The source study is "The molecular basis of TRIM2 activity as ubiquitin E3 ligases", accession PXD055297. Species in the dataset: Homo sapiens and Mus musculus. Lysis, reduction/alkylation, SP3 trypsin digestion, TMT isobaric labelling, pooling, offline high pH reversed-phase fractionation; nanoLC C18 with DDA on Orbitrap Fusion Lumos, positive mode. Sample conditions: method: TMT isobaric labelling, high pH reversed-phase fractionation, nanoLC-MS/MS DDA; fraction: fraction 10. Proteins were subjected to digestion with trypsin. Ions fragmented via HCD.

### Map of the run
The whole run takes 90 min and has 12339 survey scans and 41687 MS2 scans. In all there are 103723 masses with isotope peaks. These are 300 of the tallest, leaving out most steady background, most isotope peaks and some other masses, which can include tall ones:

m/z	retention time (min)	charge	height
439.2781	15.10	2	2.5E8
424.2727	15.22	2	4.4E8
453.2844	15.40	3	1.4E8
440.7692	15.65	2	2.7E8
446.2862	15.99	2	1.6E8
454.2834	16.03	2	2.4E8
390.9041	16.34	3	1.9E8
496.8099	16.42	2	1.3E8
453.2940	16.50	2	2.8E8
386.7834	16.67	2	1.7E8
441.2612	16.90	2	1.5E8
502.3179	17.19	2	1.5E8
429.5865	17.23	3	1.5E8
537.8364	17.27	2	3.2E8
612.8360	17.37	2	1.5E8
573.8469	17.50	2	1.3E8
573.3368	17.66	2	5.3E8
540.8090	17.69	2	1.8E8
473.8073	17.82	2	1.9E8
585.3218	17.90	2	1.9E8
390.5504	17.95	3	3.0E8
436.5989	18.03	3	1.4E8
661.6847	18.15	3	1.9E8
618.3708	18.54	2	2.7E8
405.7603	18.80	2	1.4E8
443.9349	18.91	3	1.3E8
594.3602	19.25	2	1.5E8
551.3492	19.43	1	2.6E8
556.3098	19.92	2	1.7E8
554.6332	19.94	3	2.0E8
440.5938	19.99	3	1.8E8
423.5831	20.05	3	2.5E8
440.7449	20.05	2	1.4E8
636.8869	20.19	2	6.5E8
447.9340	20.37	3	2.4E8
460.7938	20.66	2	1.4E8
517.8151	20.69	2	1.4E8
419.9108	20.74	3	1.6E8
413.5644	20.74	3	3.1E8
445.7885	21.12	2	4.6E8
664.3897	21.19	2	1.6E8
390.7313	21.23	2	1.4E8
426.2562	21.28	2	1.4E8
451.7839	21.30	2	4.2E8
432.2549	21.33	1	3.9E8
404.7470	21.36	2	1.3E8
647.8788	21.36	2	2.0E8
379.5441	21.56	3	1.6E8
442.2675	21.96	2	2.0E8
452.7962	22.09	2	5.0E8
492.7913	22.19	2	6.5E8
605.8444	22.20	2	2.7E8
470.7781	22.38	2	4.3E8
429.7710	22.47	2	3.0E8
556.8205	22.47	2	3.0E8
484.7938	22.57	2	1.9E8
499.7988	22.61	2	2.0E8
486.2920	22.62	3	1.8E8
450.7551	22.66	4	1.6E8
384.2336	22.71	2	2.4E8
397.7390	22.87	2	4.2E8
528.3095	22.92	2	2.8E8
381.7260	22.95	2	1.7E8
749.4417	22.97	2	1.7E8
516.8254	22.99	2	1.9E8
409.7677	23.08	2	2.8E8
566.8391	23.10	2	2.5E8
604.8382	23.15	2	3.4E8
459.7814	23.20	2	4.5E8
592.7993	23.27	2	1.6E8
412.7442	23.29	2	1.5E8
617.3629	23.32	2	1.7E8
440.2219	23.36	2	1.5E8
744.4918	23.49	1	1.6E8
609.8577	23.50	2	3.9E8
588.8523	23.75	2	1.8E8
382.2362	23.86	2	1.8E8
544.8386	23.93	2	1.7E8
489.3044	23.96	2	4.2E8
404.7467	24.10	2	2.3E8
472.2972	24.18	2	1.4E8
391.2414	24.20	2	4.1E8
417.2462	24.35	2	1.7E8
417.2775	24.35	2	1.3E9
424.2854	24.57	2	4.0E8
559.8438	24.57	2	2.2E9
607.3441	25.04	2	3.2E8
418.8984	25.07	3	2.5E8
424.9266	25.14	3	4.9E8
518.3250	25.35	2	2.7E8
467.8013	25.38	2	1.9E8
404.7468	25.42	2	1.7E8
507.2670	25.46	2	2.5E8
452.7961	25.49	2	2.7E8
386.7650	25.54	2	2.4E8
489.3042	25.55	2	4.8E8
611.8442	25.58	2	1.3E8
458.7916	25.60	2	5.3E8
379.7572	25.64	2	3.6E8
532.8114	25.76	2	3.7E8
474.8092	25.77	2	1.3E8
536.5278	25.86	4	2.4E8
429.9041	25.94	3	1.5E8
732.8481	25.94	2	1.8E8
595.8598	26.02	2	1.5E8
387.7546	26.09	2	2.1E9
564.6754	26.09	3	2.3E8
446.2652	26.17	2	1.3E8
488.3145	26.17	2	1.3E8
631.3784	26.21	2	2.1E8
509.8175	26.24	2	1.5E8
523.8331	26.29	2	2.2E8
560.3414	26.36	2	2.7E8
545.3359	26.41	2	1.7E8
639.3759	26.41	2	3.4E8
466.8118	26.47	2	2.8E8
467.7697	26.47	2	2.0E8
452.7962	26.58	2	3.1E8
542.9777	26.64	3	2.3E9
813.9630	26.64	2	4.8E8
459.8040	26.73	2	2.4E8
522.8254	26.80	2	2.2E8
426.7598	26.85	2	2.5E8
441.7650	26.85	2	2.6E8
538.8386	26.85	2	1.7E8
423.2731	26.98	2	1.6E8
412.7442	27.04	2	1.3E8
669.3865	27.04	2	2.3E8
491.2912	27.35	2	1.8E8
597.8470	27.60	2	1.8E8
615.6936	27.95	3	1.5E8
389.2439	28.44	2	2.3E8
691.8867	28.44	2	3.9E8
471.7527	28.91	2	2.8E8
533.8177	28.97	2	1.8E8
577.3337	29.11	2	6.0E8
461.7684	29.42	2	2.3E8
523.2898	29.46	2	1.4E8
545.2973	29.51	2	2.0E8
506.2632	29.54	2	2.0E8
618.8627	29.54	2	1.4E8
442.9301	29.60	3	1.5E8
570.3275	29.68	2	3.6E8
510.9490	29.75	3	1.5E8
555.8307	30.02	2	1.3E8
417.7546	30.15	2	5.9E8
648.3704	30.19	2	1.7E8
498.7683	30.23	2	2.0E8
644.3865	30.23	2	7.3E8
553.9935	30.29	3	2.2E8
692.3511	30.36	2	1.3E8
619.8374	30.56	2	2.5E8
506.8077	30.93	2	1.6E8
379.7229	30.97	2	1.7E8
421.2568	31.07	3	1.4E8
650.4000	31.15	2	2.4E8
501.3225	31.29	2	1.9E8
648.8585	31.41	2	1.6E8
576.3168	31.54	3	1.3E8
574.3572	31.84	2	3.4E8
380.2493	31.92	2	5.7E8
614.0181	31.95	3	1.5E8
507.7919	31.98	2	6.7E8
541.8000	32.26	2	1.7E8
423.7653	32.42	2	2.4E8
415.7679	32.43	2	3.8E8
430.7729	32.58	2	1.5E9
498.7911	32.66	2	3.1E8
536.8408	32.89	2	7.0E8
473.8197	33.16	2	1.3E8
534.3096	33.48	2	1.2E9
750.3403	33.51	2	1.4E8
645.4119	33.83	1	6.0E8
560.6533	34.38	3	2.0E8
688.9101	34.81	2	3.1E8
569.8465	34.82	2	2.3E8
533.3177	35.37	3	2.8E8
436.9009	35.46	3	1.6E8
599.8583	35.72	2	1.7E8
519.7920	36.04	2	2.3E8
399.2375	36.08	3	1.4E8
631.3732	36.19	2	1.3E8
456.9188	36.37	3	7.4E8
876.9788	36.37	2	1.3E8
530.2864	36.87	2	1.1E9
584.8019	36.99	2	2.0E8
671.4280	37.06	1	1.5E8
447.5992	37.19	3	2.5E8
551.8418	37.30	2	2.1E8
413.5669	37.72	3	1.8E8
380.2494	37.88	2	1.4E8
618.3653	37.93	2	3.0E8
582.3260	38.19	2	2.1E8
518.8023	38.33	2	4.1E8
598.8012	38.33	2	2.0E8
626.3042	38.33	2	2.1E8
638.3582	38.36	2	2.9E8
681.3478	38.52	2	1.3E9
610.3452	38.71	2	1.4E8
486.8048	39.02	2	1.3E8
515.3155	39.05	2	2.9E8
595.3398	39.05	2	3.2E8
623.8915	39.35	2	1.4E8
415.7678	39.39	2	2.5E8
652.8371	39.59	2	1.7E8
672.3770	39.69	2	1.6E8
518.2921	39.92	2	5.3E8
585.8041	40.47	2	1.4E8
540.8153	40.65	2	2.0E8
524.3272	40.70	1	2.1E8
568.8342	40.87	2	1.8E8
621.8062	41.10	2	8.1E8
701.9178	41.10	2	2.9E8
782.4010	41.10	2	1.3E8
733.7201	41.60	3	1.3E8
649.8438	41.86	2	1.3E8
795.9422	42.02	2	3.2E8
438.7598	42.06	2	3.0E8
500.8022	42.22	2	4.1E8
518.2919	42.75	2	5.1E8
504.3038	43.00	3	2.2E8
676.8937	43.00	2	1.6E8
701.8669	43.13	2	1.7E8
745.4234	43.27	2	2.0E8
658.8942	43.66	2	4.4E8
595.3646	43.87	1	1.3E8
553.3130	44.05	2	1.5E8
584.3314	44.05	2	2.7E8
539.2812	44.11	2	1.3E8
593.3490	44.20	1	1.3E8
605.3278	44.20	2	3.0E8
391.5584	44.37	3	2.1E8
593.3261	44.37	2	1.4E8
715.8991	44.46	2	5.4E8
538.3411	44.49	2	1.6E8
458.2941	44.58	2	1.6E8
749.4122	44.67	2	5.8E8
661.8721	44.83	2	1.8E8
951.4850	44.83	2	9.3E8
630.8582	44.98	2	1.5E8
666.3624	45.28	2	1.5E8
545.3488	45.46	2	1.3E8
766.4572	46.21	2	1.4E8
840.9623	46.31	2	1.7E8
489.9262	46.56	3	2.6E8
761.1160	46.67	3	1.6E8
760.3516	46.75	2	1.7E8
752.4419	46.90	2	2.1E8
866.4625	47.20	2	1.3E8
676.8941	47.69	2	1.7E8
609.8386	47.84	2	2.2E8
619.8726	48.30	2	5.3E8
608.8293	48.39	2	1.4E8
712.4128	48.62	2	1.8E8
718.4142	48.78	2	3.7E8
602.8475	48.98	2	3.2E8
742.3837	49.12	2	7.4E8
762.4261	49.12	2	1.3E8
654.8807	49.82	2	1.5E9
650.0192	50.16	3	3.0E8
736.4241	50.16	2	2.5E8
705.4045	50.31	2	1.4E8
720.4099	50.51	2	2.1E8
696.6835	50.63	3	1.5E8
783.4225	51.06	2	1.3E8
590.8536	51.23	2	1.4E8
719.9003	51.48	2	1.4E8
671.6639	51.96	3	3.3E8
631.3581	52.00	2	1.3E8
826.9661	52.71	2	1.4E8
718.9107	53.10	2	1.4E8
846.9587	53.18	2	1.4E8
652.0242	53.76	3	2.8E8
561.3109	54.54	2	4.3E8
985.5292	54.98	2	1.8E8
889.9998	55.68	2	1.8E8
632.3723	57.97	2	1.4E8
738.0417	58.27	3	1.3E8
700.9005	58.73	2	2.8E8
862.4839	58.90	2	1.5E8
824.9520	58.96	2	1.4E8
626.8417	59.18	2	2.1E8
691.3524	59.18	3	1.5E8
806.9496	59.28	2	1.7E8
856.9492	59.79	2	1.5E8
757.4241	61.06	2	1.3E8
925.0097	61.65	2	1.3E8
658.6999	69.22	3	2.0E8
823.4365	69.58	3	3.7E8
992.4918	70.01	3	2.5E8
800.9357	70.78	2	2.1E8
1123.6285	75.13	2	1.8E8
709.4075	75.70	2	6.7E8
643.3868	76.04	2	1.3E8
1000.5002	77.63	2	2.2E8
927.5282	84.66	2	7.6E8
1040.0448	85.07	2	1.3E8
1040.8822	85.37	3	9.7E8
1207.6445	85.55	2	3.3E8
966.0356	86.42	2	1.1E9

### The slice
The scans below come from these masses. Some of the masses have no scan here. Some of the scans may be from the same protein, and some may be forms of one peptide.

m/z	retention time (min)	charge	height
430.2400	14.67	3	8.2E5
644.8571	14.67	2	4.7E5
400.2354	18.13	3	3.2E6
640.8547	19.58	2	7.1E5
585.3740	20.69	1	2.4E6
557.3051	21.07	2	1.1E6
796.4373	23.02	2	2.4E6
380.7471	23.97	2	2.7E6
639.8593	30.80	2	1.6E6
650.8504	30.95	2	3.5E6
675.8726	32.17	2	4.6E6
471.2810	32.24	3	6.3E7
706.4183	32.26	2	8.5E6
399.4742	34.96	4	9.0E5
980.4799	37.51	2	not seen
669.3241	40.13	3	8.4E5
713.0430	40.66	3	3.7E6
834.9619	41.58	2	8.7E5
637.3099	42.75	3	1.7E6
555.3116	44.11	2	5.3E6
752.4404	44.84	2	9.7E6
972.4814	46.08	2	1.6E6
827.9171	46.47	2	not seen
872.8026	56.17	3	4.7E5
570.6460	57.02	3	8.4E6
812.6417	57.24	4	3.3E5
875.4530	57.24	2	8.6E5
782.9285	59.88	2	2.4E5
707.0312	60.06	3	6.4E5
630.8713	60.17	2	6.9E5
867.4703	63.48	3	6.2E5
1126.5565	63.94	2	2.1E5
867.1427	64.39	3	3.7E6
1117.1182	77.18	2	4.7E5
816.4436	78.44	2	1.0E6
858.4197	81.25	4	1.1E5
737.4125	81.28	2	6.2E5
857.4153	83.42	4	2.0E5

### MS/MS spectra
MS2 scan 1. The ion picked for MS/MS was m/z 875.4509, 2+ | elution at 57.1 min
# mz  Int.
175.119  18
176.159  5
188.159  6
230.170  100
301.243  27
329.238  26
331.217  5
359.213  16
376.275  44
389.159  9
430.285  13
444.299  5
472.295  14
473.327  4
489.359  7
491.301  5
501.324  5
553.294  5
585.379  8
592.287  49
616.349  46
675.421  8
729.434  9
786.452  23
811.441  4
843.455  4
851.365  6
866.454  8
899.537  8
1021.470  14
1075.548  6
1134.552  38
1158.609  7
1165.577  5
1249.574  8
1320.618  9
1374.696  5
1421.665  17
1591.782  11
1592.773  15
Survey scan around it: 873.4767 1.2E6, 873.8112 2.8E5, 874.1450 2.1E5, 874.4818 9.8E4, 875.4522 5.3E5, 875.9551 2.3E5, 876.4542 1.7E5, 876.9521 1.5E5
Candidate sequences:
1. (+229.16)-VTADIGLGSDSVC(+57.02)AR [confident, 99%]
Protein: Rho guanine nucleotide exchange factor 7 (Arhgef7, Q9ES28)
Peak labels:
whole tag 230.170
y5 592.287
b4 616.349
y11 1134.552
a1 301.243
b1 329.238
b6 786.452
y1 175.119
y14 1421.665
y10 1021.470
b2 430.285
y13 1320.618
b5 729.434
y3-NH3 389.159
y12 1249.574
precursor-H2O++ 866.454
b7 899.537
b10 1158.609
y8 851.365
b3 501.324
a3 473.327

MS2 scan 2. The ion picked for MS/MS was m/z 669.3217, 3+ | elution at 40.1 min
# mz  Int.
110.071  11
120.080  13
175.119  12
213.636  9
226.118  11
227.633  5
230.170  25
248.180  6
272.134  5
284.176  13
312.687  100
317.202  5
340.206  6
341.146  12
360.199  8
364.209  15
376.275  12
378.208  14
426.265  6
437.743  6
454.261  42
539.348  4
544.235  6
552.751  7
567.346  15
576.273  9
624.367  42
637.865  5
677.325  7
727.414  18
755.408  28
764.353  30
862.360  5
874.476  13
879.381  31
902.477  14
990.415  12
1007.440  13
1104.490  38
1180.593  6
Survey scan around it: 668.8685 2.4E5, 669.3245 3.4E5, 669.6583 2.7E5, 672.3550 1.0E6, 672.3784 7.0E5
Candidate sequences:
1. (+229.16)-SHLGMFPQN(+0.98)STSEANR [confident, 99%]
Protein: Peptidyl-tRNA hydrolase 2, mitochondrial (Ptrh2, Q8R2Y8)
Peak labels:
b4++ 312.687
b4 624.367
b2 454.261
y10 1104.490
y8 879.381
y7 764.353
b5 755.408
whole tag 230.170
a5 727.414
b3 567.346
b5++ 378.208
b6 902.477
y9 1007.440
immonium F 120.080
a6 874.476
b3++ 284.176
y1 175.119
y9-NH3 990.415
internal PQN(+0.98) 341.146
internal PQ 226.118
immonium H 110.071
y5 576.273
y3 360.199
y6 677.325
y10++ 552.751
a2 426.265
y10-NH3++ 544.235
b1 317.202
y2-NH3 272.134
b2++ 227.633
y8-NH3 862.360
a3 539.348

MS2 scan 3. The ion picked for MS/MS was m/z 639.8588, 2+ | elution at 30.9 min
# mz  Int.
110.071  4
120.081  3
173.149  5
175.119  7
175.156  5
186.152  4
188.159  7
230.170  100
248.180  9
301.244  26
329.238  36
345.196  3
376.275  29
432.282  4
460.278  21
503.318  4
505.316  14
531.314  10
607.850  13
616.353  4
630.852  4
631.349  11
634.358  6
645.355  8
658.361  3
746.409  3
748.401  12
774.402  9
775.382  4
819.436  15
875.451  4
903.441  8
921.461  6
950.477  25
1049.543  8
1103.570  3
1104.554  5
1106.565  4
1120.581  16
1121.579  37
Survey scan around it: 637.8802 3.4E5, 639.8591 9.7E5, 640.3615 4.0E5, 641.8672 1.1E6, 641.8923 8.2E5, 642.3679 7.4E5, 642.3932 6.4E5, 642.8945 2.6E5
Candidate sequences:
1. (+229.16)-VMANEEK(+229.16) [confident, 99%]
Protein: Serine/threonine-protein kinase TAO1 (Taok1, Q5F2E8)
Peak labels:
whole tag 230.170
b1 329.238
y1 376.275
a1 301.244
y6 950.477
b2 460.278
y5 819.436
y2 505.316
y4 748.401
precursor-NH3++ 631.349
b3 531.314
b5 774.402
b6 903.441
b4 645.355
y3 634.358
y3-H2O 616.353
a6 875.451
a2 432.282
a3 503.318
precursor-H2O++ 630.852
a5 746.409

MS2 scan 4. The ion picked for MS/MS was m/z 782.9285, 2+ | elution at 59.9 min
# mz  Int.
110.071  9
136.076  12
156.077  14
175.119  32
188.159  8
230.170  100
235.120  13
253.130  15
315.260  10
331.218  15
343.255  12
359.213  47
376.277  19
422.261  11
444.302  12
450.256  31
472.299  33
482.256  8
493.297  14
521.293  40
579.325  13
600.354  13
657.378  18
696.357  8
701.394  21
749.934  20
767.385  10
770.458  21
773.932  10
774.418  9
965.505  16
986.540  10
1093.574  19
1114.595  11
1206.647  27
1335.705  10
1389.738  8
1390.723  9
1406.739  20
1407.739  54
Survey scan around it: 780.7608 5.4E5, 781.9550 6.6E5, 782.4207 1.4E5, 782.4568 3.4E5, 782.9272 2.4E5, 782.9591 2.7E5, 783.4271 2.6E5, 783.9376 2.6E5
Candidate sequences:
1. (+229.16)-EIQGISEQYLR [confident, 99%]
Protein: 5'-3' exoribonuclease 1 (Xrn1, P97789)
Peak labels:
whole tag 230.170
b1 359.213
b2 472.299
y1 175.119
y10 1206.647
b5 770.458
y9 1093.574
b4 657.378
y8 965.505
a1 331.218
b3 600.354
y4 579.325
immonium Y 136.076
a2 444.302
b8 1114.595
precursor-H2O++ 773.932
b7 986.540
precursor-NH3++ 774.418

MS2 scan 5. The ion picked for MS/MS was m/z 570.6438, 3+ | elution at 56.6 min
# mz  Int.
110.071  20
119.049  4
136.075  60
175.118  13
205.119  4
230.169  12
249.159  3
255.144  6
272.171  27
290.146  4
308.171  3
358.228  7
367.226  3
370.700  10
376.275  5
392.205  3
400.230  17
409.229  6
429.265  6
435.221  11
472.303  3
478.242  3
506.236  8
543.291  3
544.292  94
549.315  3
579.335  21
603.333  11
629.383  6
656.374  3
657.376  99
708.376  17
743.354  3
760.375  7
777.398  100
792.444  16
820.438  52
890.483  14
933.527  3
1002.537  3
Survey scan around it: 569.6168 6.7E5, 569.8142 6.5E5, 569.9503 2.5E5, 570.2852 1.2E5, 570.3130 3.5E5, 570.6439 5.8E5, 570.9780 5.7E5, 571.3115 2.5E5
Candidate sequences:
1. (+229.16)-QADLYIS(-18.01)EGLHPR [probable, 90%]
Protein: T-complex protein 1 subunit zeta (Cct6a, P80317) (or a close relative)
Peak labels:
y7 777.398
b4 657.376
b3 544.292
immonium Y 136.075
b5 820.438
y2 272.171
y5 579.335
immonium H 110.071
y6 708.376
a5 792.444
y8 890.483
y1 175.118
whole tag 230.169
y7-NH3 760.375
b1 358.228
y2-NH3 255.144
y3 409.229
a4 629.383
b2 429.265
y3++ 205.119
y3-NH3 392.205
b6 933.527
b7 1002.537
internal GLH 308.171

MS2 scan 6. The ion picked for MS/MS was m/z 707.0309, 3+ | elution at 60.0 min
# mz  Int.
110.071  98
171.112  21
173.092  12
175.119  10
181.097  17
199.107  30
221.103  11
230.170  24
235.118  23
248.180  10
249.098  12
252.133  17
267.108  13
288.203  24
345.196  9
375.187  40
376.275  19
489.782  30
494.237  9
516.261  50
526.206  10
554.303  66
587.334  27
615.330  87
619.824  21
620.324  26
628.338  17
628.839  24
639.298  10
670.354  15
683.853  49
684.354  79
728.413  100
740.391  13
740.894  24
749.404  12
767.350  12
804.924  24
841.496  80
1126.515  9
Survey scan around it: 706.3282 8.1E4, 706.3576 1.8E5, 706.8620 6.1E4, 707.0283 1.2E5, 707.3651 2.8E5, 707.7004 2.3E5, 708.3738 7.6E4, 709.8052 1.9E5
Candidate sequences:
1. (+229.16)-DGNVLLHEMQIQHPTAS [confident, 99%]
Protein: T-complex protein 1 subunit zeta (Cct6a, P80317) (or a close relative)
Peak labels:
b5 728.413
immonium H 110.071
b4 615.330
b6 841.496
b10++ isotope 684.354
b8++ 554.303
b3 516.261
b10++ 683.853
y4 375.187
b7++ 489.782
internal PT 199.107
a4 587.334
b9++ isotope 620.324
whole tag 230.170
internal HP 235.118
internal PT-CO 171.112
b9++ 619.824
internal PT-H2O 181.097
internal HE 267.108
b11++ 740.391
internal TA 173.092
internal HE-H2O 249.098
internal HEMQ 526.206
y5-H2O 494.237
b1 345.196

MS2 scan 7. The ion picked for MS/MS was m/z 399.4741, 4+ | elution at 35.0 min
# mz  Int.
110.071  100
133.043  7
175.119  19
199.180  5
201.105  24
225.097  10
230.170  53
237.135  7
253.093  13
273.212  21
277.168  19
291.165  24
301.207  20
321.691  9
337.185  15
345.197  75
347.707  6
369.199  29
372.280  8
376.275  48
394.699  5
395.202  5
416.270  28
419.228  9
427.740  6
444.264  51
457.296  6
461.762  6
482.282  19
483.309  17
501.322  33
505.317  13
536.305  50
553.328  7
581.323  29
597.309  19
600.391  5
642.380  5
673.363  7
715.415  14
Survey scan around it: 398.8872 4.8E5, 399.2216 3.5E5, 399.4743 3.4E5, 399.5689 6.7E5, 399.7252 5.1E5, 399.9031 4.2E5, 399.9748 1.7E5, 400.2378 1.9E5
Candidate sequences:
1. (+229.16)-DVHLIDHC(+57.02)K(+229.16) [confident, 99%]
Protein: Protein O-glucosyltransferase 1 (Poglut1, Q8BYB9)
Peak labels:
immonium H 110.071
b1 345.197
whole tag 230.170
b2 444.264
y2 536.305
y1 376.275
b3 581.323
a2 416.270
b3++ 291.165
y3++ 337.185
internal DH 253.093
internal DH-CO 225.097
a3 553.328
immonium C(cam) 133.043
y3 673.363
internal VH 237.135
b6++ 461.762
b4++ 347.707
y4++ 394.699

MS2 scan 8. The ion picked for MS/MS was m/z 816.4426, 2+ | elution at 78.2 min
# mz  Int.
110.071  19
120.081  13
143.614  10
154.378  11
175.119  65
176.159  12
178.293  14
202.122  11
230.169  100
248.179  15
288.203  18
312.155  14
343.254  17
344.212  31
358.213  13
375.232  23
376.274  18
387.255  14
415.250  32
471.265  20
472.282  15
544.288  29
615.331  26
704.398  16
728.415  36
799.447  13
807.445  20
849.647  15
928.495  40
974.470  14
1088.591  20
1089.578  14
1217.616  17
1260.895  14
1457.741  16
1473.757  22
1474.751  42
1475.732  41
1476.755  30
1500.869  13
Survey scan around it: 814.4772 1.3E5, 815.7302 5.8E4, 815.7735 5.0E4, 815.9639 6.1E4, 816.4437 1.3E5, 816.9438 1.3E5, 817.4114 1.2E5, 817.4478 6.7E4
Candidate sequences:
1. (+229.16)-NAEALAELSESLR [confident, 99%]
Protein: Probable E3 ubiquitin-protein ligase IRF2BPL (Irf2bpl, Q8K3X4)
Peak labels:
whole tag 230.169
y1 175.119
b7 928.495
b5 728.415
b2 415.250
b1 344.212
b3 544.288
b4 615.331
y3 375.232
precursor-H2O++ 807.445
y10 1088.591
y2 288.203
y11 1217.616
y6 704.398
b12 1457.741
a2 387.255
b6 799.447
y3-NH3 358.213

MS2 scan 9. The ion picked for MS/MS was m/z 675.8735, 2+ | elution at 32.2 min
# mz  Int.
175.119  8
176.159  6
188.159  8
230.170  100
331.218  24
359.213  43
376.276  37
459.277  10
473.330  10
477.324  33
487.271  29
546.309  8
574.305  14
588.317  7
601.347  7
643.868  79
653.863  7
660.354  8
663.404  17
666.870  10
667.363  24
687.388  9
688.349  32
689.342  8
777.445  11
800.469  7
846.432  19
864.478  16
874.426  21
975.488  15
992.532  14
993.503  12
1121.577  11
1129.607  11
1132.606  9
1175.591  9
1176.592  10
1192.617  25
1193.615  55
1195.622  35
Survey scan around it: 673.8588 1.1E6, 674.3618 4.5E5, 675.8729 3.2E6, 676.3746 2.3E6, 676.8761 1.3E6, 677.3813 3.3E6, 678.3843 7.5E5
Candidate sequences:
1. (+229.16)-EQSNWTK(+229.16) [confident, 99%]
Protein: 5'-3' exoribonuclease 1 (Xrn1, P97789)
Peak labels:
whole tag 230.170
b1 359.213
y1 376.276
y2 477.324
b4 688.349
b2 487.271
precursor-NH3++ 667.363
a1 331.218
b5 874.426
a5 846.432
y3 663.404
y5 864.478
y6 992.532
b3 574.305
y4 777.445
precursor-H2O++ 666.870
a2 459.277
a4 660.354
a3 546.309

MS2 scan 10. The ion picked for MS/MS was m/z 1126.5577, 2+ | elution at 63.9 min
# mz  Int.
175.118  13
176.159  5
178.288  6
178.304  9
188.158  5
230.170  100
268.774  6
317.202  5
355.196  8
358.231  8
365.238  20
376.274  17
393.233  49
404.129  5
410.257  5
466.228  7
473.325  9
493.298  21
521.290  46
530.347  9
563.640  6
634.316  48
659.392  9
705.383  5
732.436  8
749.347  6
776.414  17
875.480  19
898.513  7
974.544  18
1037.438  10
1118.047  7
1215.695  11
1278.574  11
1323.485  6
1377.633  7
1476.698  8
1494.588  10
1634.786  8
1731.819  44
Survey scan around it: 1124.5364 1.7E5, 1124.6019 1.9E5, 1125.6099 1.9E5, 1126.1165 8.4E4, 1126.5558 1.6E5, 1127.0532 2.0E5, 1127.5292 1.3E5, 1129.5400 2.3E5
Candidate sequences:
1. (+229.16)-YQPSAVVLQC(+57.02)GADSLSGDR [confident, 99%]
Protein: Histone deacetylase 2 (Hdac2, P70288)
Peak labels:
whole tag 230.170
b1 393.233
y6 634.316
b2 521.290
y17 1731.819
a2 493.298
a1 365.238
b6 875.480
b7 974.544
b5 776.414
y1 175.118
y12 1278.574
b9 1215.695
y10 1037.438
internal PSAV 355.196
y14 1476.698
y16 1634.786
y13 1377.633
precursor-NH3++ 1118.047
y7 749.347
b4 705.383

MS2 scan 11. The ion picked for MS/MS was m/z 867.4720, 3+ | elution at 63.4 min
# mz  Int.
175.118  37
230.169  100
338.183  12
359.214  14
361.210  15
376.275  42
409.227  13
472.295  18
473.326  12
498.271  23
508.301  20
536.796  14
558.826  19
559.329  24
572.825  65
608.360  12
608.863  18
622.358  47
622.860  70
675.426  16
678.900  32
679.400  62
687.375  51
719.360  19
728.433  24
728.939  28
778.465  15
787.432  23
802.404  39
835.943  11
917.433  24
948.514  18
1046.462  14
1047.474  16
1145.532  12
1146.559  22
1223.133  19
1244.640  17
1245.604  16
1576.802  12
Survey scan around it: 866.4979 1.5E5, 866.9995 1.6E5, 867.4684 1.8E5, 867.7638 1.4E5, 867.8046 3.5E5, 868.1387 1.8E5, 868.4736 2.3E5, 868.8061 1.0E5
Candidate sequences:
1. (+229.16)-MAK(+229.16)PEEVLVVEN(+0.98)DQGEVVR [confident, 99%]
Protein: Exportin-1 (Xpo1, Q6P5F9)
Peak labels:
whole tag 230.169
b7++ isotope 622.860
b6++ 572.825
y6 687.375
b7++ 622.358
y7 802.404
y1 175.118
b8++ 678.900
b9++ isotope 728.939
y8 917.433
b9++ 728.433
b5++ 508.301
b13-H2O++ 948.514
y9 isotope 1047.474
b1 361.210
y9 1046.462
y10 1145.532

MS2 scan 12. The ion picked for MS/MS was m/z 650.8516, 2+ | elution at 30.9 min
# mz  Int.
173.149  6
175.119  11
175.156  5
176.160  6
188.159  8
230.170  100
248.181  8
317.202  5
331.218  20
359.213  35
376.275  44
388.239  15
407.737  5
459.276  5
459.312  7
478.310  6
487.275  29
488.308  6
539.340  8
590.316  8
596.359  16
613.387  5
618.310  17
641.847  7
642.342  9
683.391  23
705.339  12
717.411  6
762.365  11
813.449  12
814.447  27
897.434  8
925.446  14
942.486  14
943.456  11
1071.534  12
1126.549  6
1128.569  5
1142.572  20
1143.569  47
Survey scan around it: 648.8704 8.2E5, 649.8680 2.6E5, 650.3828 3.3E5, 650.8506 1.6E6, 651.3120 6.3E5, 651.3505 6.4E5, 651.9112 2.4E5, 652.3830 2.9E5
Candidate sequences:
1. (+229.16)-EQMSGYK(+229.16) [confident, 99%]
Protein: Serine/threonine-protein kinase TAO1 (Taok1, Q5F2E8) (or a close relative)
Peak labels:
whole tag 230.170
y1 376.275
b1 359.213
b2 487.275
y4 683.391
a1 331.218
b3 618.310
y3 596.359
y6 942.486
b4 705.339
b5 762.365
precursor-NH3++ 642.342
a3 590.316
y2 539.340
precursor-H2O++ 641.847
a2 459.276

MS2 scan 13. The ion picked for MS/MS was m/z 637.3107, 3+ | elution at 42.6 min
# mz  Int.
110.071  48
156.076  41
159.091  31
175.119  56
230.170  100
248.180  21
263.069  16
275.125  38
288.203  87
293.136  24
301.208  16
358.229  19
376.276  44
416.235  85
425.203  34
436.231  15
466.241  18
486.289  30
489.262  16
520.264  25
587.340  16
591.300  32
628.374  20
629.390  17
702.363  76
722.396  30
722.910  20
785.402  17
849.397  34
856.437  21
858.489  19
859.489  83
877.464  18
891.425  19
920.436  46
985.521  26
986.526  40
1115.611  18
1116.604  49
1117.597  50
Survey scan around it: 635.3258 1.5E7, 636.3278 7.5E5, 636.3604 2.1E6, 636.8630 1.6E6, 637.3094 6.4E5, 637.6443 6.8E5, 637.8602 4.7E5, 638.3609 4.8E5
Candidate sequences:
1. (+229.16)-QQTDM(+15.99)AVNWAGGLHH [confident, 99%]
Protein: Histone deacetylase 2 (Hdac2, P70288)
Peak labels:
whole tag 230.170
b4 702.363
immonium H 110.071
b6 920.436
y1 156.076
y2-H2O 275.125
b5 849.397
y6 591.300
immonium W 159.091
b2 486.289
y5 520.264
y2 293.136
b6-CH4SO 856.437
y8 891.425
b1 358.229
b5-CH4SO 785.402
b3 587.340

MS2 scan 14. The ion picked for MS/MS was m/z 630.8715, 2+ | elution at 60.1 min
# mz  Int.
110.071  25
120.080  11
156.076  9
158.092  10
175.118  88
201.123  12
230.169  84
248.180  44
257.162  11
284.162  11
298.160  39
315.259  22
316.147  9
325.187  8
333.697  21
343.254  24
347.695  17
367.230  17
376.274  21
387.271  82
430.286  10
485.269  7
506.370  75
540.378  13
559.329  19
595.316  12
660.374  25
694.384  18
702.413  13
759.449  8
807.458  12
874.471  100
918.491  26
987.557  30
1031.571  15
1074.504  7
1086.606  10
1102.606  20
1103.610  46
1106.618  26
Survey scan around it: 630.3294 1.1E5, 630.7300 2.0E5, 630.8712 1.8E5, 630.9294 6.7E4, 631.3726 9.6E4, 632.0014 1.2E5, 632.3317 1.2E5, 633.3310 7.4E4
Candidate sequences:
1. (+229.16)-LSETVDLVR [confident, 99%]
Protein: Bombesin receptor-activated protein C6orf89 homolog (Q99KU6) (or a close relative)
Peak labels:
b6 874.471
y1 175.118
whole tag 230.169
y3 387.271
b7 987.557
y8 918.491
b4 660.374
b1 343.254
a1 315.259
b3 559.329
y6 702.413
internal TV 201.123
y2-NH3 257.162
y1-NH3 158.092
b2 430.286
b8 1086.606
b5 759.449
y4-NH3 485.269

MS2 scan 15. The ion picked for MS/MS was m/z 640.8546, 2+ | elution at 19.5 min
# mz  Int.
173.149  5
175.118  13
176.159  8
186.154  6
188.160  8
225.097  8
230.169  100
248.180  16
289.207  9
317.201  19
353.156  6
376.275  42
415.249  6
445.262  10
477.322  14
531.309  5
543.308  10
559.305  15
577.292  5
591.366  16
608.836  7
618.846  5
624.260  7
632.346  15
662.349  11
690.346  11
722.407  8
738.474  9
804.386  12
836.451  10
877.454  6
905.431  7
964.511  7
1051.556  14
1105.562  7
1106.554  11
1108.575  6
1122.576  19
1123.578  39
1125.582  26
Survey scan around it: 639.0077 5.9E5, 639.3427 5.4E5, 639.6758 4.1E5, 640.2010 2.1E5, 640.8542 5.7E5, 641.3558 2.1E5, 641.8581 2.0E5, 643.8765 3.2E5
Candidate sequences:
1. (+229.16)-SQNMNTK(+229.16) [confident, 99%]
Protein: Exportin-1 (Xpo1, Q6P5F9)
Peak labels:
whole tag 230.169
y1 376.275
b1 317.201
y3 591.366
b3 559.305
precursor-NH3++ 632.346
y2 477.322
b5 804.386
b4 690.346
a4 662.349
y5 836.451
b2 445.262
a1 289.207
y4 722.407
b6 905.431
y6 964.511
a3 531.309

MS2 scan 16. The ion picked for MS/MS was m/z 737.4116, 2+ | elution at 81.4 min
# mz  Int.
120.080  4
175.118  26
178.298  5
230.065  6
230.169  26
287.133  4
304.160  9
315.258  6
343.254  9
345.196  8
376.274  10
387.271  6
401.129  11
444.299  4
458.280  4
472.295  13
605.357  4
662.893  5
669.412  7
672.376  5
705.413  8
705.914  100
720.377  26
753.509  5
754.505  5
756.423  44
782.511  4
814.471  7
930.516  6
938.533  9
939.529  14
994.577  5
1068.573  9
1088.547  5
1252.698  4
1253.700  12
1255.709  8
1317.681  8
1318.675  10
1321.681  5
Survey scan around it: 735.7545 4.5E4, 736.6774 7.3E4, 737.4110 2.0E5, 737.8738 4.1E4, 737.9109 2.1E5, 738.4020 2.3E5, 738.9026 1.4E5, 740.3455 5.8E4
Candidate sequences: no reliable match

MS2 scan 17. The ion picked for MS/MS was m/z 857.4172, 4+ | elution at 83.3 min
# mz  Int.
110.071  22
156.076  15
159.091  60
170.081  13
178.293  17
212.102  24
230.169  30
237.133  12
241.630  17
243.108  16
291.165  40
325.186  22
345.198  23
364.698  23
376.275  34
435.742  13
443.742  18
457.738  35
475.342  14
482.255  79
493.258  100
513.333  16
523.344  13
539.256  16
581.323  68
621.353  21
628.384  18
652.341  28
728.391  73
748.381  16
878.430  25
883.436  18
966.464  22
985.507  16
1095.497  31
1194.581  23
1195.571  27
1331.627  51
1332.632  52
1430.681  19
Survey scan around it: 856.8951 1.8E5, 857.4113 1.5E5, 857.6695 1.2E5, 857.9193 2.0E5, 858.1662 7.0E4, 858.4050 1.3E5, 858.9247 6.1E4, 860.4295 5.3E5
Candidate sequences:
1. (+229.16)-DHVFWAVSGVDDDPNLVHVEAQDLSGGYR [probable, 90%]
Protein: VPS10 domain-containing receptor SorCS2 (Sorcs2, Q9EPR5)
Peak labels:
b6++ 493.258
b2 482.255
b4 728.391
b3 581.323
immonium W 159.091
y12 isotope 1332.632
y12 1331.627
b3++ 291.165
b5++ 457.738
y10 1095.497
whole tag 230.169
y6 652.341
internal PN 212.102
b1 345.198
y11 1194.581
b4++ 364.698
internal PNL 325.186
immonium H 110.071
y9 966.464
b2++ 241.630
b6 985.507
y5 539.256
internal HV 237.133

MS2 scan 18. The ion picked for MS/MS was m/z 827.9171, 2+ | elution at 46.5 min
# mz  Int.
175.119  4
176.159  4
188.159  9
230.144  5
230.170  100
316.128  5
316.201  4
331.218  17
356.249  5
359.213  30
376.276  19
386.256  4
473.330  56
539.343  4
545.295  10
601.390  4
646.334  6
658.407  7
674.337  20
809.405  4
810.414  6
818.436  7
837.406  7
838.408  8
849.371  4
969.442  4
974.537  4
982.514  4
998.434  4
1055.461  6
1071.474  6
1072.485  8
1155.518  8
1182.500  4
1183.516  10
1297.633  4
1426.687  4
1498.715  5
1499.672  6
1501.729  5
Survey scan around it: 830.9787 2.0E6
Candidate sequences:
1. (+229.16)-EWEYC(+57.02)GQPK(+229.16) [confident, 99%]
Protein: Peptidyl-tRNA hydrolase 2, mitochondrial (Ptrh2, Q8R2Y8)
Peak labels:
whole tag 230.170
y2 473.330
b1 359.213
b3 674.337
y1 376.276
a1 331.218
b2 545.295
y4 658.407
b4 837.406
y5 818.436
a3 646.334
internal WE 316.128
a4 809.405
y3 601.390
b7 1182.500

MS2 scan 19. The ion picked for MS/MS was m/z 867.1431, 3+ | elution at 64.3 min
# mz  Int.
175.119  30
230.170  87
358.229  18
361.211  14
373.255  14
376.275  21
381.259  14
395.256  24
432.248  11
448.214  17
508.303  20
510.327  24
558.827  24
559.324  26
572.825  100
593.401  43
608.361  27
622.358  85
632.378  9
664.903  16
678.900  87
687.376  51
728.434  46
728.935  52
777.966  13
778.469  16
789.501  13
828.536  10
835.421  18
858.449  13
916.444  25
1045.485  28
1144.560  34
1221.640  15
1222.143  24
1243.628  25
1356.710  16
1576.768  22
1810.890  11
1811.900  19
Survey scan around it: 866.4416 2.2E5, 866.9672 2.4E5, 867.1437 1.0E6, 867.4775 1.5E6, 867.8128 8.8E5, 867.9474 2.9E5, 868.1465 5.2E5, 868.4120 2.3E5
Relative to scan 11, this peptide measures about 0.99 Da lighter. Shared peaks include that scan's b1, b5++, b6++, b7++, b8++, b9++, y1 and y6. Moved by the same mass: that scan's y8 to 916.444, y9 to 1045.485, y10 to 1144.560.
Candidate sequences:
1. (+229.16)-MAK(+229.16)PEEVLVVENDQGEVVR [confident, 99%]
Protein: Exportin-1 (Xpo1, Q6P5F9)
Peak labels:
b6++ 572.825
whole tag 230.170
b8++ 678.900
b7++ 622.358
b9++ isotope 728.935
y6 687.376
b9++ 728.434
y10 1144.560
y1 175.119
y9 1045.485
y5 559.324
y8 916.444
y11 1243.628
b3++ 395.256
b5++ 508.303
y12 1356.710
b10++ isotope 778.469
y3 373.255
b1 361.211
b10++ 777.966
b3 789.501
b2 432.248

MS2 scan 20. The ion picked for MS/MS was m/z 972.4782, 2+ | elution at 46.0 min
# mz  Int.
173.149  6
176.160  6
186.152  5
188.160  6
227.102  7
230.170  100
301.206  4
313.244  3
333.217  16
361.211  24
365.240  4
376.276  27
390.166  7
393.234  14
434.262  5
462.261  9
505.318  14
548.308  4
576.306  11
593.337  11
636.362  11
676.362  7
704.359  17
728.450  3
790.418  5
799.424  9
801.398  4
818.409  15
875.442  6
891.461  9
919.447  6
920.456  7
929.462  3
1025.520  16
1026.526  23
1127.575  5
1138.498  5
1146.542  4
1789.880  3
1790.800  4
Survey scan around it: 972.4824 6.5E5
Candidate sequences:
1. (+229.16)-MTNQNTPEYMEK(+229.16) [confident, 99%]
Protein: Histone deacetylase 2 (Hdac2, P70288)
Peak labels:
whole tag 230.170
y1 376.276
b1 361.211
b4 704.359
a1 333.217
y6 1025.520
b5 818.409
y2 505.318
y3 636.362
b3 576.306
y4 799.424
b2 462.261
a6 891.461
internal PEY 390.166
internal PE 227.102
a4 676.362
b6 919.447
a2 434.262
a3 548.308

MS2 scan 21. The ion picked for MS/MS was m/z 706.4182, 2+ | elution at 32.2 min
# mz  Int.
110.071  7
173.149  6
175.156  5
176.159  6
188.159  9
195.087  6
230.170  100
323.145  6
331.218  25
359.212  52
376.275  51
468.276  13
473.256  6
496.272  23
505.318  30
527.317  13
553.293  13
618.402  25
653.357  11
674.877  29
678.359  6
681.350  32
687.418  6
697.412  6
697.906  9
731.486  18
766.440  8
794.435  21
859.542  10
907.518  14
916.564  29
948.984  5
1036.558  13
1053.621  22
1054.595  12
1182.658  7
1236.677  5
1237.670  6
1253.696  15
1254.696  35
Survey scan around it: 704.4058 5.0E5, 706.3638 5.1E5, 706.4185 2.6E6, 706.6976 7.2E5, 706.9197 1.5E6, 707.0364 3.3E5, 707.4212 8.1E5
Candidate sequences:
1. (+229.16)-EHGQLLEK(+229.16) [confident, 99%]
Protein: Exportin-1 (Xpo1, Q6P5F9)
Peak labels:
whole tag 230.170
b1 359.212
y1 376.275
b4 681.350
y2 505.318
y6 916.564
y3 618.402
a1 331.218
b2 496.272
y7 1053.621
b5 794.435
y4 731.486
b6 907.518
b3 553.293
y7++ 527.317
b7 1036.558
a2 468.276
a4 653.357
y5 859.542
precursor-NH3++ 697.906
a5 766.440
immonium H 110.071
precursor-H2O++ 697.412
internal HGQ 323.145
internal HG 195.087

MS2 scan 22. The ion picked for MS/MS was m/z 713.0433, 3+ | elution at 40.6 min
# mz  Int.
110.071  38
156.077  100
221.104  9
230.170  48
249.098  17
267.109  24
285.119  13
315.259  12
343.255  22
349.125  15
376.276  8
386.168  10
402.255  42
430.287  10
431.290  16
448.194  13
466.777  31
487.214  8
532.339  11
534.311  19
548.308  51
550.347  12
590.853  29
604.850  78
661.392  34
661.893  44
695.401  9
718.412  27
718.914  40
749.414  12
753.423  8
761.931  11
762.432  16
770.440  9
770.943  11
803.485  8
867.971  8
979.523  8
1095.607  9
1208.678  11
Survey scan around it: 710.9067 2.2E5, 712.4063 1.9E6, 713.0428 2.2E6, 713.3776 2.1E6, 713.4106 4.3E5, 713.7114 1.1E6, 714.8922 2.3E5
Candidate sequences:
1. (+229.16)-TK(+229.16)DEYLINSQTTEH [confident, 99%]
Protein: Isoleucine--tRNA ligase, mitochondrial (Iars2, Q8BIJ6)
Peak labels:
y1 156.077
b6++ 604.850
b5++ 548.308
whole tag 230.170
b7++ isotope 661.893
b3++ 402.255
b8++ isotope 718.914
immonium H 110.071
b7++ 661.392
b4++ 466.777
b8++ 718.412
y2-H2O 267.109
b9++ isotope 762.432
y2 285.119
b9++ 761.931
y3 386.168
b5 1095.607
b11-NH3++ 867.971
y4 487.214
b9-NH3++ 753.423

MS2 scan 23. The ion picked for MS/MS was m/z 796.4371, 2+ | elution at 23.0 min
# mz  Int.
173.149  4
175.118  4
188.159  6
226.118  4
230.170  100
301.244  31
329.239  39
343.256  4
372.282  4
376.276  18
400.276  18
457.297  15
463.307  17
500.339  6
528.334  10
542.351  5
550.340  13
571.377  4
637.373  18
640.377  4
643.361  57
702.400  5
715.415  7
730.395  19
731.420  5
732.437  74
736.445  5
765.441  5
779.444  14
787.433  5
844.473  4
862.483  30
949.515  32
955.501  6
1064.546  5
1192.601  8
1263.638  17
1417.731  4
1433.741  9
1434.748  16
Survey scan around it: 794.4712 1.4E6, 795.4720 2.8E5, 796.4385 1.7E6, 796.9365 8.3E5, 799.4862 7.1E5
Candidate sequences:
1. (+229.16)-VAGADSPQSSSK(+229.16) [confident, 99%]
Protein: Isoleucine--tRNA ligase, mitochondrial (Iars2, Q8BIJ6)
Peak labels:
whole tag 230.170
b5 643.361
b1 329.239
y7 949.515
a1 301.244
y6 862.483
b6 730.395
b2 400.276
y4 637.373
y1 376.276
y2 463.307
y11 1263.638
b3 457.297
y3 550.340
b4 528.334
y10 1192.601
b8 955.501
a4 500.339
a6 702.400
precursor-H2O++ 787.433
y8 1064.546
internal PQ 226.118
a2 372.282
y6-H2O 844.473

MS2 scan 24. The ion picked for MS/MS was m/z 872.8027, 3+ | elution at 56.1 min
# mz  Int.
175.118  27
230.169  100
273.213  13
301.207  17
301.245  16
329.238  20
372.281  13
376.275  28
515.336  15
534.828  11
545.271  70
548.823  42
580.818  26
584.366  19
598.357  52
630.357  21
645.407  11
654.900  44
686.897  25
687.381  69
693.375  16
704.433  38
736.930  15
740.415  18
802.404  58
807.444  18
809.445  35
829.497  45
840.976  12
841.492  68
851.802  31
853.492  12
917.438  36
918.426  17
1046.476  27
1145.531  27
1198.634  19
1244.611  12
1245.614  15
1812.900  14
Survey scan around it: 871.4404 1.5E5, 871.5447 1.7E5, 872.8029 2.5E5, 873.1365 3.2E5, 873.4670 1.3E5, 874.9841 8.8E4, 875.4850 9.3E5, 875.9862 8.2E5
Against scan 11, the neutral mass is about 15.99 Da heavier. The peaks in common include that scan's y1, y6, y7, y8, y9 and y10. Shifted by that mass, divided by the ion's charge: that scan's b6++ to 580.818, b7++ to 630.357, b8++ to 686.897.
Candidate sequences:
1. (+229.16)-M(+15.99)AK(+229.16)PEEVLVVEN(+0.98)DQGEVVR [confident, 98%]
Protein: Exportin-1 (Xpo1, Q6P5F9)
Peak labels:
whole tag 230.169
y6 687.381
b11-H2O++ 841.492
y7 802.404
y8 917.438
y1 175.118
y9 1046.476
y10 1145.531
b6++ 580.818
b8++ 686.897
b7++ 630.357
y11 isotope 1245.614
y11 1244.611

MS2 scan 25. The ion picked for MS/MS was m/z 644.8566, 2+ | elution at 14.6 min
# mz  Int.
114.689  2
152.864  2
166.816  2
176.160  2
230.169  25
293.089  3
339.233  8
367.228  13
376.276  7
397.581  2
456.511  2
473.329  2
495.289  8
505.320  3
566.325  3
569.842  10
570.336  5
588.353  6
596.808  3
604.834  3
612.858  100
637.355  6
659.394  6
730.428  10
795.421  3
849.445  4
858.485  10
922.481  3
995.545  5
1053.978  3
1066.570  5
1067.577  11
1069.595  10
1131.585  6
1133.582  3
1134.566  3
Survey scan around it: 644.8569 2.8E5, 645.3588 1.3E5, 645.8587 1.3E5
Candidate sequences:
1. (+229.16)-HQAAM(+15.99)EK(+229.16) [confident, 99%]
Protein: Serine/threonine-protein kinase TAO1 (Taok1, Q5F2E8)
Peak labels:
precursor-CH4SO++ 612.858
whole tag 230.169
b1 367.228
y6-CH4SO 858.485
y5-CH4SO 730.428
a1 339.233
b2 495.289
y1 376.276
y3-CH4SO 588.353
b4 637.355
y4-CH4SO 659.394
b6-CH4SO 849.445
y6 922.481
y2 505.320
b3 566.325

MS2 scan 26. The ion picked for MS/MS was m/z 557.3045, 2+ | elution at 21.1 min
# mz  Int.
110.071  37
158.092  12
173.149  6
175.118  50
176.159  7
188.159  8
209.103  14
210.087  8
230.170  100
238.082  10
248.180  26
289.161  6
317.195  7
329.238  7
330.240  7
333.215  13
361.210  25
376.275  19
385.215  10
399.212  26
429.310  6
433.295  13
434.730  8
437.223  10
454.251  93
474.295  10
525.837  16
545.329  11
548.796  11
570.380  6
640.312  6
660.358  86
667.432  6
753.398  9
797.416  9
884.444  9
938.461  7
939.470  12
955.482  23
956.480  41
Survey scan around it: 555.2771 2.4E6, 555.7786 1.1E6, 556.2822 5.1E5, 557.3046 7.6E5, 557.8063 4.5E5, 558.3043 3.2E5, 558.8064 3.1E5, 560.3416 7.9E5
Candidate sequences:
1. (+229.16)-MLADHAAR [confident, 99%]
Protein: Exportin-1 (Xpo1, Q6P5F9)
Peak labels:
whole tag 230.170
y4 454.251
b4 660.358
y1 175.118
immonium H 110.071
b5++ 399.212
b1 361.210
internal HA 209.103
a1 333.215
y1-NH3 158.092
precursor-NH3++ 548.796
b3 545.329
y4-NH3 437.223
b2 474.295
b5 797.416
y7 753.398
b6++ 434.730
y3 317.195
y6 640.312

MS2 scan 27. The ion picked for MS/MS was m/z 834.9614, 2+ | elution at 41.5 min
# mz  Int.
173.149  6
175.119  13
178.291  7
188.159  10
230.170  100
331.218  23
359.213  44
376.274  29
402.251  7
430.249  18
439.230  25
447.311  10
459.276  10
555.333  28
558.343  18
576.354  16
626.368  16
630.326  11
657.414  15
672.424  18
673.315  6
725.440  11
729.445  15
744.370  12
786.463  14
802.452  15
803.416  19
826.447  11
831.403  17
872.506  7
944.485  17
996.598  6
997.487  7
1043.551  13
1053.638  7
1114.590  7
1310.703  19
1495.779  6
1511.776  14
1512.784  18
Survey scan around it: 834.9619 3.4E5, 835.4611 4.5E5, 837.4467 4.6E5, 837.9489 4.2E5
Candidate sequences:
1. (+229.16)-EPC(+57.02)GPLGGPGAAK(+229.16) [confident, 99%]
Protein: SKI family transcriptional corepressor 1 (Skor1, Q8BX46)
Peak labels:
whole tag 230.170
b1 359.213
y1 376.274
a1 331.218
y12 1310.703
y4-NH3 558.343
y5 672.424
y6 729.445
y7 786.463
precursor-NH3++ 826.447
y2 447.311
b8 997.487
y9 996.598
b4 673.315

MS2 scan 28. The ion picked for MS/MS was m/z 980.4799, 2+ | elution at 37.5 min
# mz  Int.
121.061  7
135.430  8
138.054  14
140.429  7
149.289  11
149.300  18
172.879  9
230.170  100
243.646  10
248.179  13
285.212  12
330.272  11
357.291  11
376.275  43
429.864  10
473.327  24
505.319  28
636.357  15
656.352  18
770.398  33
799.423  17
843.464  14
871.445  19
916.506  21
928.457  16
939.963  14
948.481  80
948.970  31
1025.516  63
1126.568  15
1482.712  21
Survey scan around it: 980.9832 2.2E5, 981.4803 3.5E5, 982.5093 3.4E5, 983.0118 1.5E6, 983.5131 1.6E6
Against scan 20, this peptide measures about 16.00 Da heavier. Shared peaks include that scan's y1, y2, y3, y4 and y6.
Candidate sequences:
1. (+229.16)-M(+15.99)TNQNTPEYMEK(+229.16) [confident, 99%]
Protein: Histone deacetylase 2 (Hdac2, P70288)
Peak labels:
whole tag 230.170
precursor-CH4SO++ 948.481
y6 1025.516
y1 376.275
b5-CH4SO 770.398
y2 505.319
y10 1482.712
b6-CH4SO 871.445
b4-CH4SO 656.352
y4 799.423
y5 928.457
y3 636.357
y7 1126.568

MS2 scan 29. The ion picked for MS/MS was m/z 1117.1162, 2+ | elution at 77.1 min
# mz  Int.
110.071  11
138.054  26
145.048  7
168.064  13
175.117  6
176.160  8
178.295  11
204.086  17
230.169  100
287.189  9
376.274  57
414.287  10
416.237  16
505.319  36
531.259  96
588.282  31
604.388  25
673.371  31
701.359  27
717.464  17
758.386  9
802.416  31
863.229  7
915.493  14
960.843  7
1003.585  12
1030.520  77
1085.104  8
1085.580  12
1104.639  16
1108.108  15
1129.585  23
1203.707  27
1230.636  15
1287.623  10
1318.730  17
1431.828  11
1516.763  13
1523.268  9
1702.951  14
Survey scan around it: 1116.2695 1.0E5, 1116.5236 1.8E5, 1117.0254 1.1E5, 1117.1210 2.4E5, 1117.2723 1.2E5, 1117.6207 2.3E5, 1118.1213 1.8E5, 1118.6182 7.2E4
Candidate sequences:
1. (+229.16)-GEDGLTLDVTGTQLVEK(+229.16) [confident, 99%]
Protein: SKI family transcriptional corepressor 1 (Skor1, Q8BX46)
Peak labels:
whole tag 230.169
b3 531.259
b8 1030.520
y1 376.274
y2 505.319
b6 802.416
b4 588.282
a5 673.371
b5 701.359
y9 1203.707
y3 604.388
b9 1129.585
y10 1318.730
y4 717.464
y8 1104.639
b2 416.237
precursor-H2O++ 1108.108
b10 1230.636
y14 1702.951
b7 915.493
b13 1516.763
y7 1003.585
y11 1431.828
b1 287.189

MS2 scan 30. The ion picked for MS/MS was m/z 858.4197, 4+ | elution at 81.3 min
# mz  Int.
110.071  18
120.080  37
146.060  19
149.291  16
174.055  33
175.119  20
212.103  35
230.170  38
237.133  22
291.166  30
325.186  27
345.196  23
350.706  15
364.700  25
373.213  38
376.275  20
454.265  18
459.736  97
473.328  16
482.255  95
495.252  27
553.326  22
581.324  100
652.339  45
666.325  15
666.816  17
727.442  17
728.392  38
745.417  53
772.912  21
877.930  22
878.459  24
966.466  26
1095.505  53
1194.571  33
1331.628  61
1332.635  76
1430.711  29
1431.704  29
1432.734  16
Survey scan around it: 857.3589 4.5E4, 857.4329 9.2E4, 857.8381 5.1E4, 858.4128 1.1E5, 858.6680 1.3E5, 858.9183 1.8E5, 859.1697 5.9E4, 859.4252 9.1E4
Relative to scan 17, this peptide measures about 4.01 Da heavier. The peaks in common include that scan's b3++, b4, b4++, y6, y9, y10, y11 and y12. Moved by the same mass, divided by the ion's charge: scan 17's b5++ to 459.736, b6++ to 495.252.
Candidate sequences:
1. (+229.16)-DHVFW(+3.99)AVSGVDDDPNLVHVEAQDLSGGYR [probable, 90%]
Protein: VPS10 domain-containing receptor SorCS2 (Sorcs2, Q9EPR5)
Peak labels:
b3 581.324
b5++ 459.736
b2 482.255
b22++ 1332.635
y12 1331.628
y10 1095.505
y6 652.339
b4 728.392
whole tag 230.170
immonium F 120.080
internal PN 212.103
y11 1194.571
b3++ 291.166
y13 isotope 1431.704
y13 1430.711
b6++ 495.252
internal PNL 325.186
y9 966.466
b4++ 364.700
b1 345.196
internal HV 237.133
y16++ 877.930
a3 553.326
y1 175.119
a2 454.265
immonium H 110.071
y12++ 666.325

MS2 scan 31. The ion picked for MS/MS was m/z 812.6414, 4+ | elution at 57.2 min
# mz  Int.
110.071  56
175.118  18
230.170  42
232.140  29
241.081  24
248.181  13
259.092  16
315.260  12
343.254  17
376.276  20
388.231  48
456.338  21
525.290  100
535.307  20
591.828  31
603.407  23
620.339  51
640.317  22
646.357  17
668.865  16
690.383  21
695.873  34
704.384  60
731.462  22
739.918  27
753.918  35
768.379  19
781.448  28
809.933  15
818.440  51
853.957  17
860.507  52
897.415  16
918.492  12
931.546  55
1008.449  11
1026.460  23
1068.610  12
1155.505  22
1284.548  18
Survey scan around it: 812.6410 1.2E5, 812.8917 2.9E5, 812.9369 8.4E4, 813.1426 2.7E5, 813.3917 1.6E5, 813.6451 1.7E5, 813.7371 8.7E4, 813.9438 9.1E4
Candidate sequences:
1. (+229.16)-LLFQEAHNGPAVEAQEEEEEQDHGVGR [confident, 99%]
Protein: Serine/threonine-protein kinase TAO1 (Taok1, Q5F2E8)
Peak labels:
y5 525.290
b11++ 704.384
immonium H 110.071
b6 931.546
b5 860.507
b13++ 818.440
b9++ 620.339
y4 388.231
whole tag 230.170
b12++ 753.918
b11-NH3++ 695.873
b8++ 591.828
y2 232.140
internal EE-H2O 241.081
y9 1026.460
b3 603.407
y6 640.317
y10 1155.505
b4 731.462
b2 456.338
y7 768.379
y1 175.118
y11 1284.548
b14++ 853.957
b1 343.254
b10++ 668.865
y8 897.415
internal EE 259.092
b13-NH3++ 809.933
a1 315.260
b7 1068.610
y9-H2O 1008.449

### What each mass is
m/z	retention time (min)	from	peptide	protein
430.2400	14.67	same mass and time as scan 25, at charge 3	(+229.16)-HQAAM(+15.99)EK(+229.16)	Taok1
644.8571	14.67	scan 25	(+229.16)-HQAAM(+15.99)EK(+229.16)	Taok1
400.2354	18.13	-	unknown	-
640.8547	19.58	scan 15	(+229.16)-SQNMNTK(+229.16)	Xpo1
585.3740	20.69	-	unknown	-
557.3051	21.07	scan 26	(+229.16)-MLADHAAR	Xpo1
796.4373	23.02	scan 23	(+229.16)-VAGADSPQSSSK(+229.16)	Iars2
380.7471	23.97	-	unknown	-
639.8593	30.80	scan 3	(+229.16)-VMANEEK(+229.16)	Taok1
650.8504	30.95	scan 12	(+229.16)-EQMSGYK(+229.16)	Taok1 (or a close relative)
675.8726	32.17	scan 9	(+229.16)-EQSNWTK(+229.16)	Xrn1
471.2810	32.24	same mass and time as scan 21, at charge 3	(+229.16)-EHGQLLEK(+229.16)	Xpo1
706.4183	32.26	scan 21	(+229.16)-EHGQLLEK(+229.16)	Xpo1
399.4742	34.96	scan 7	(+229.16)-DVHLIDHC(+57.02)K(+229.16)	Poglut1
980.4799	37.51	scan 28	(+229.16)-M(+15.99)TNQNTPEYMEK(+229.16)	Hdac2
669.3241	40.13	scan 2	(+229.16)-SHLGMFPQN(+0.98)STSEANR	Ptrh2
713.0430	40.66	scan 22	(+229.16)-TK(+229.16)DEYLINSQTTEH	Iars2
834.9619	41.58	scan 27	(+229.16)-EPC(+57.02)GPLGGPGAAK(+229.16)	Skor1
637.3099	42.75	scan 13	(+229.16)-QQTDM(+15.99)AVNWAGGLHH	Hdac2
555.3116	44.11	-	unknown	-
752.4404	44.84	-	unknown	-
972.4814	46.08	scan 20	(+229.16)-MTNQNTPEYMEK(+229.16)	Hdac2
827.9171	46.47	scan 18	(+229.16)-EWEYC(+57.02)GQPK(+229.16)	Ptrh2
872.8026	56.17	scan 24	(+229.16)-M(+15.99)AK(+229.16)PEEVLVVEN(+0.98)DQGEVVR	Xpo1
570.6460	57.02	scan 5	(+229.16)-QADLYIS(-18.01)EGLHPR	Cct6a (or a close relative)
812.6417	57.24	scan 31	(+229.16)-LLFQEAHNGPAVEAQEEEEEQDHGVGR	Taok1
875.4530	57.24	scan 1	(+229.16)-VTADIGLGSDSVC(+57.02)AR	Arhgef7
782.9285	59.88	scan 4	(+229.16)-EIQGISEQYLR	Xrn1
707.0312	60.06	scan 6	(+229.16)-DGNVLLHEMQIQHPTAS	Cct6a (or a close relative)
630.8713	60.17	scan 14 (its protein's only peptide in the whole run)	(+229.16)-LSETVDLVR	Bombesin receptor-activated protein C6orf89 homolog (Q99KU6) (or a close relative) (rests on one peptide)
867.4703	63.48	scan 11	(+229.16)-MAK(+229.16)PEEVLVVEN(+0.98)DQGEVVR	Xpo1
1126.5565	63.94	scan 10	(+229.16)-YQPSAVVLQC(+57.02)GADSLSGDR	Hdac2
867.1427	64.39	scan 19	(+229.16)-MAK(+229.16)PEEVLVVENDQGEVVR	Xpo1
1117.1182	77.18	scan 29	(+229.16)-GEDGLTLDVTGTQLVEK(+229.16)	Skor1
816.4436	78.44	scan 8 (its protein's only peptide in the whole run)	(+229.16)-NAEALAELSESLR	Irf2bpl (rests on one peptide)
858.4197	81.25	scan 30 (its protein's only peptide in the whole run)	(+229.16)-DHVFW(+3.99)AVSGVDDDPNLVHVEAQDLSGGYR	Sorcs2 (rests on one peptide)
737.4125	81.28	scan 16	unknown	-
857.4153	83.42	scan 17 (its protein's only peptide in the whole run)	(+229.16)-DHVFWAVSGVDDDPNLVHVEAQDLSGGYR	Sorcs2 (rests on one peptide)

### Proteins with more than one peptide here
- Scans 2 and 18: 2 peptides of Peptidyl-tRNA hydrolase 2, mitochondrial (Ptrh2, Q8R2Y8). These scans cover residues 35-50 and 109-117 of its 181 residues.
- Scans 3, 12, 25 and 31: 4 peptides of Serine/threonine-protein kinase TAO1 (Taok1, Q5F2E8). These scans cover residues 315-341, 462-468, 518-524 and 528-534 of its 1001 residues. 1 of the peptides could also come from a close relative.
- Scans 4 and 9: 2 peptides of 5'-3' exoribonuclease 1 (Xrn1, P97789). These scans cover residues 766-783 of its 1719 residues.
- Scans 5 and 6: 2 peptides of T-complex protein 1 subunit zeta (Cct6a, P80317). These scans cover residues 59-75 and 105-117 of its 531 residues. Each could also come from a close relative.
- Scans 10, 13, 20 and 28: 3 peptides of Histone deacetylase 2 (Hdac2, P70288). These scans cover residues 128-142, 253-271 and 351-362 of its 488 residues.
- Scans 11, 15, 19, 21, 24 and 26: 4 peptides of Exportin-1 (Xpo1, Q6P5F9). These scans cover residues 7-14, 70-76, 332-339 and 424-442 of its 1071 residues.
- Scans 22 and 23: 2 peptides of Isoleucine--tRNA ligase, mitochondrial (Iars2, Q8BIJ6). These scans cover residues 45-56 and 539-552 of its 1012 residues.
- Scans 27 and 29: 2 peptides of SKI family transcriptional corepressor 1 (Skor1, Q8BX46). These scans cover residues 756-768 and 838-854 of its 964 residues.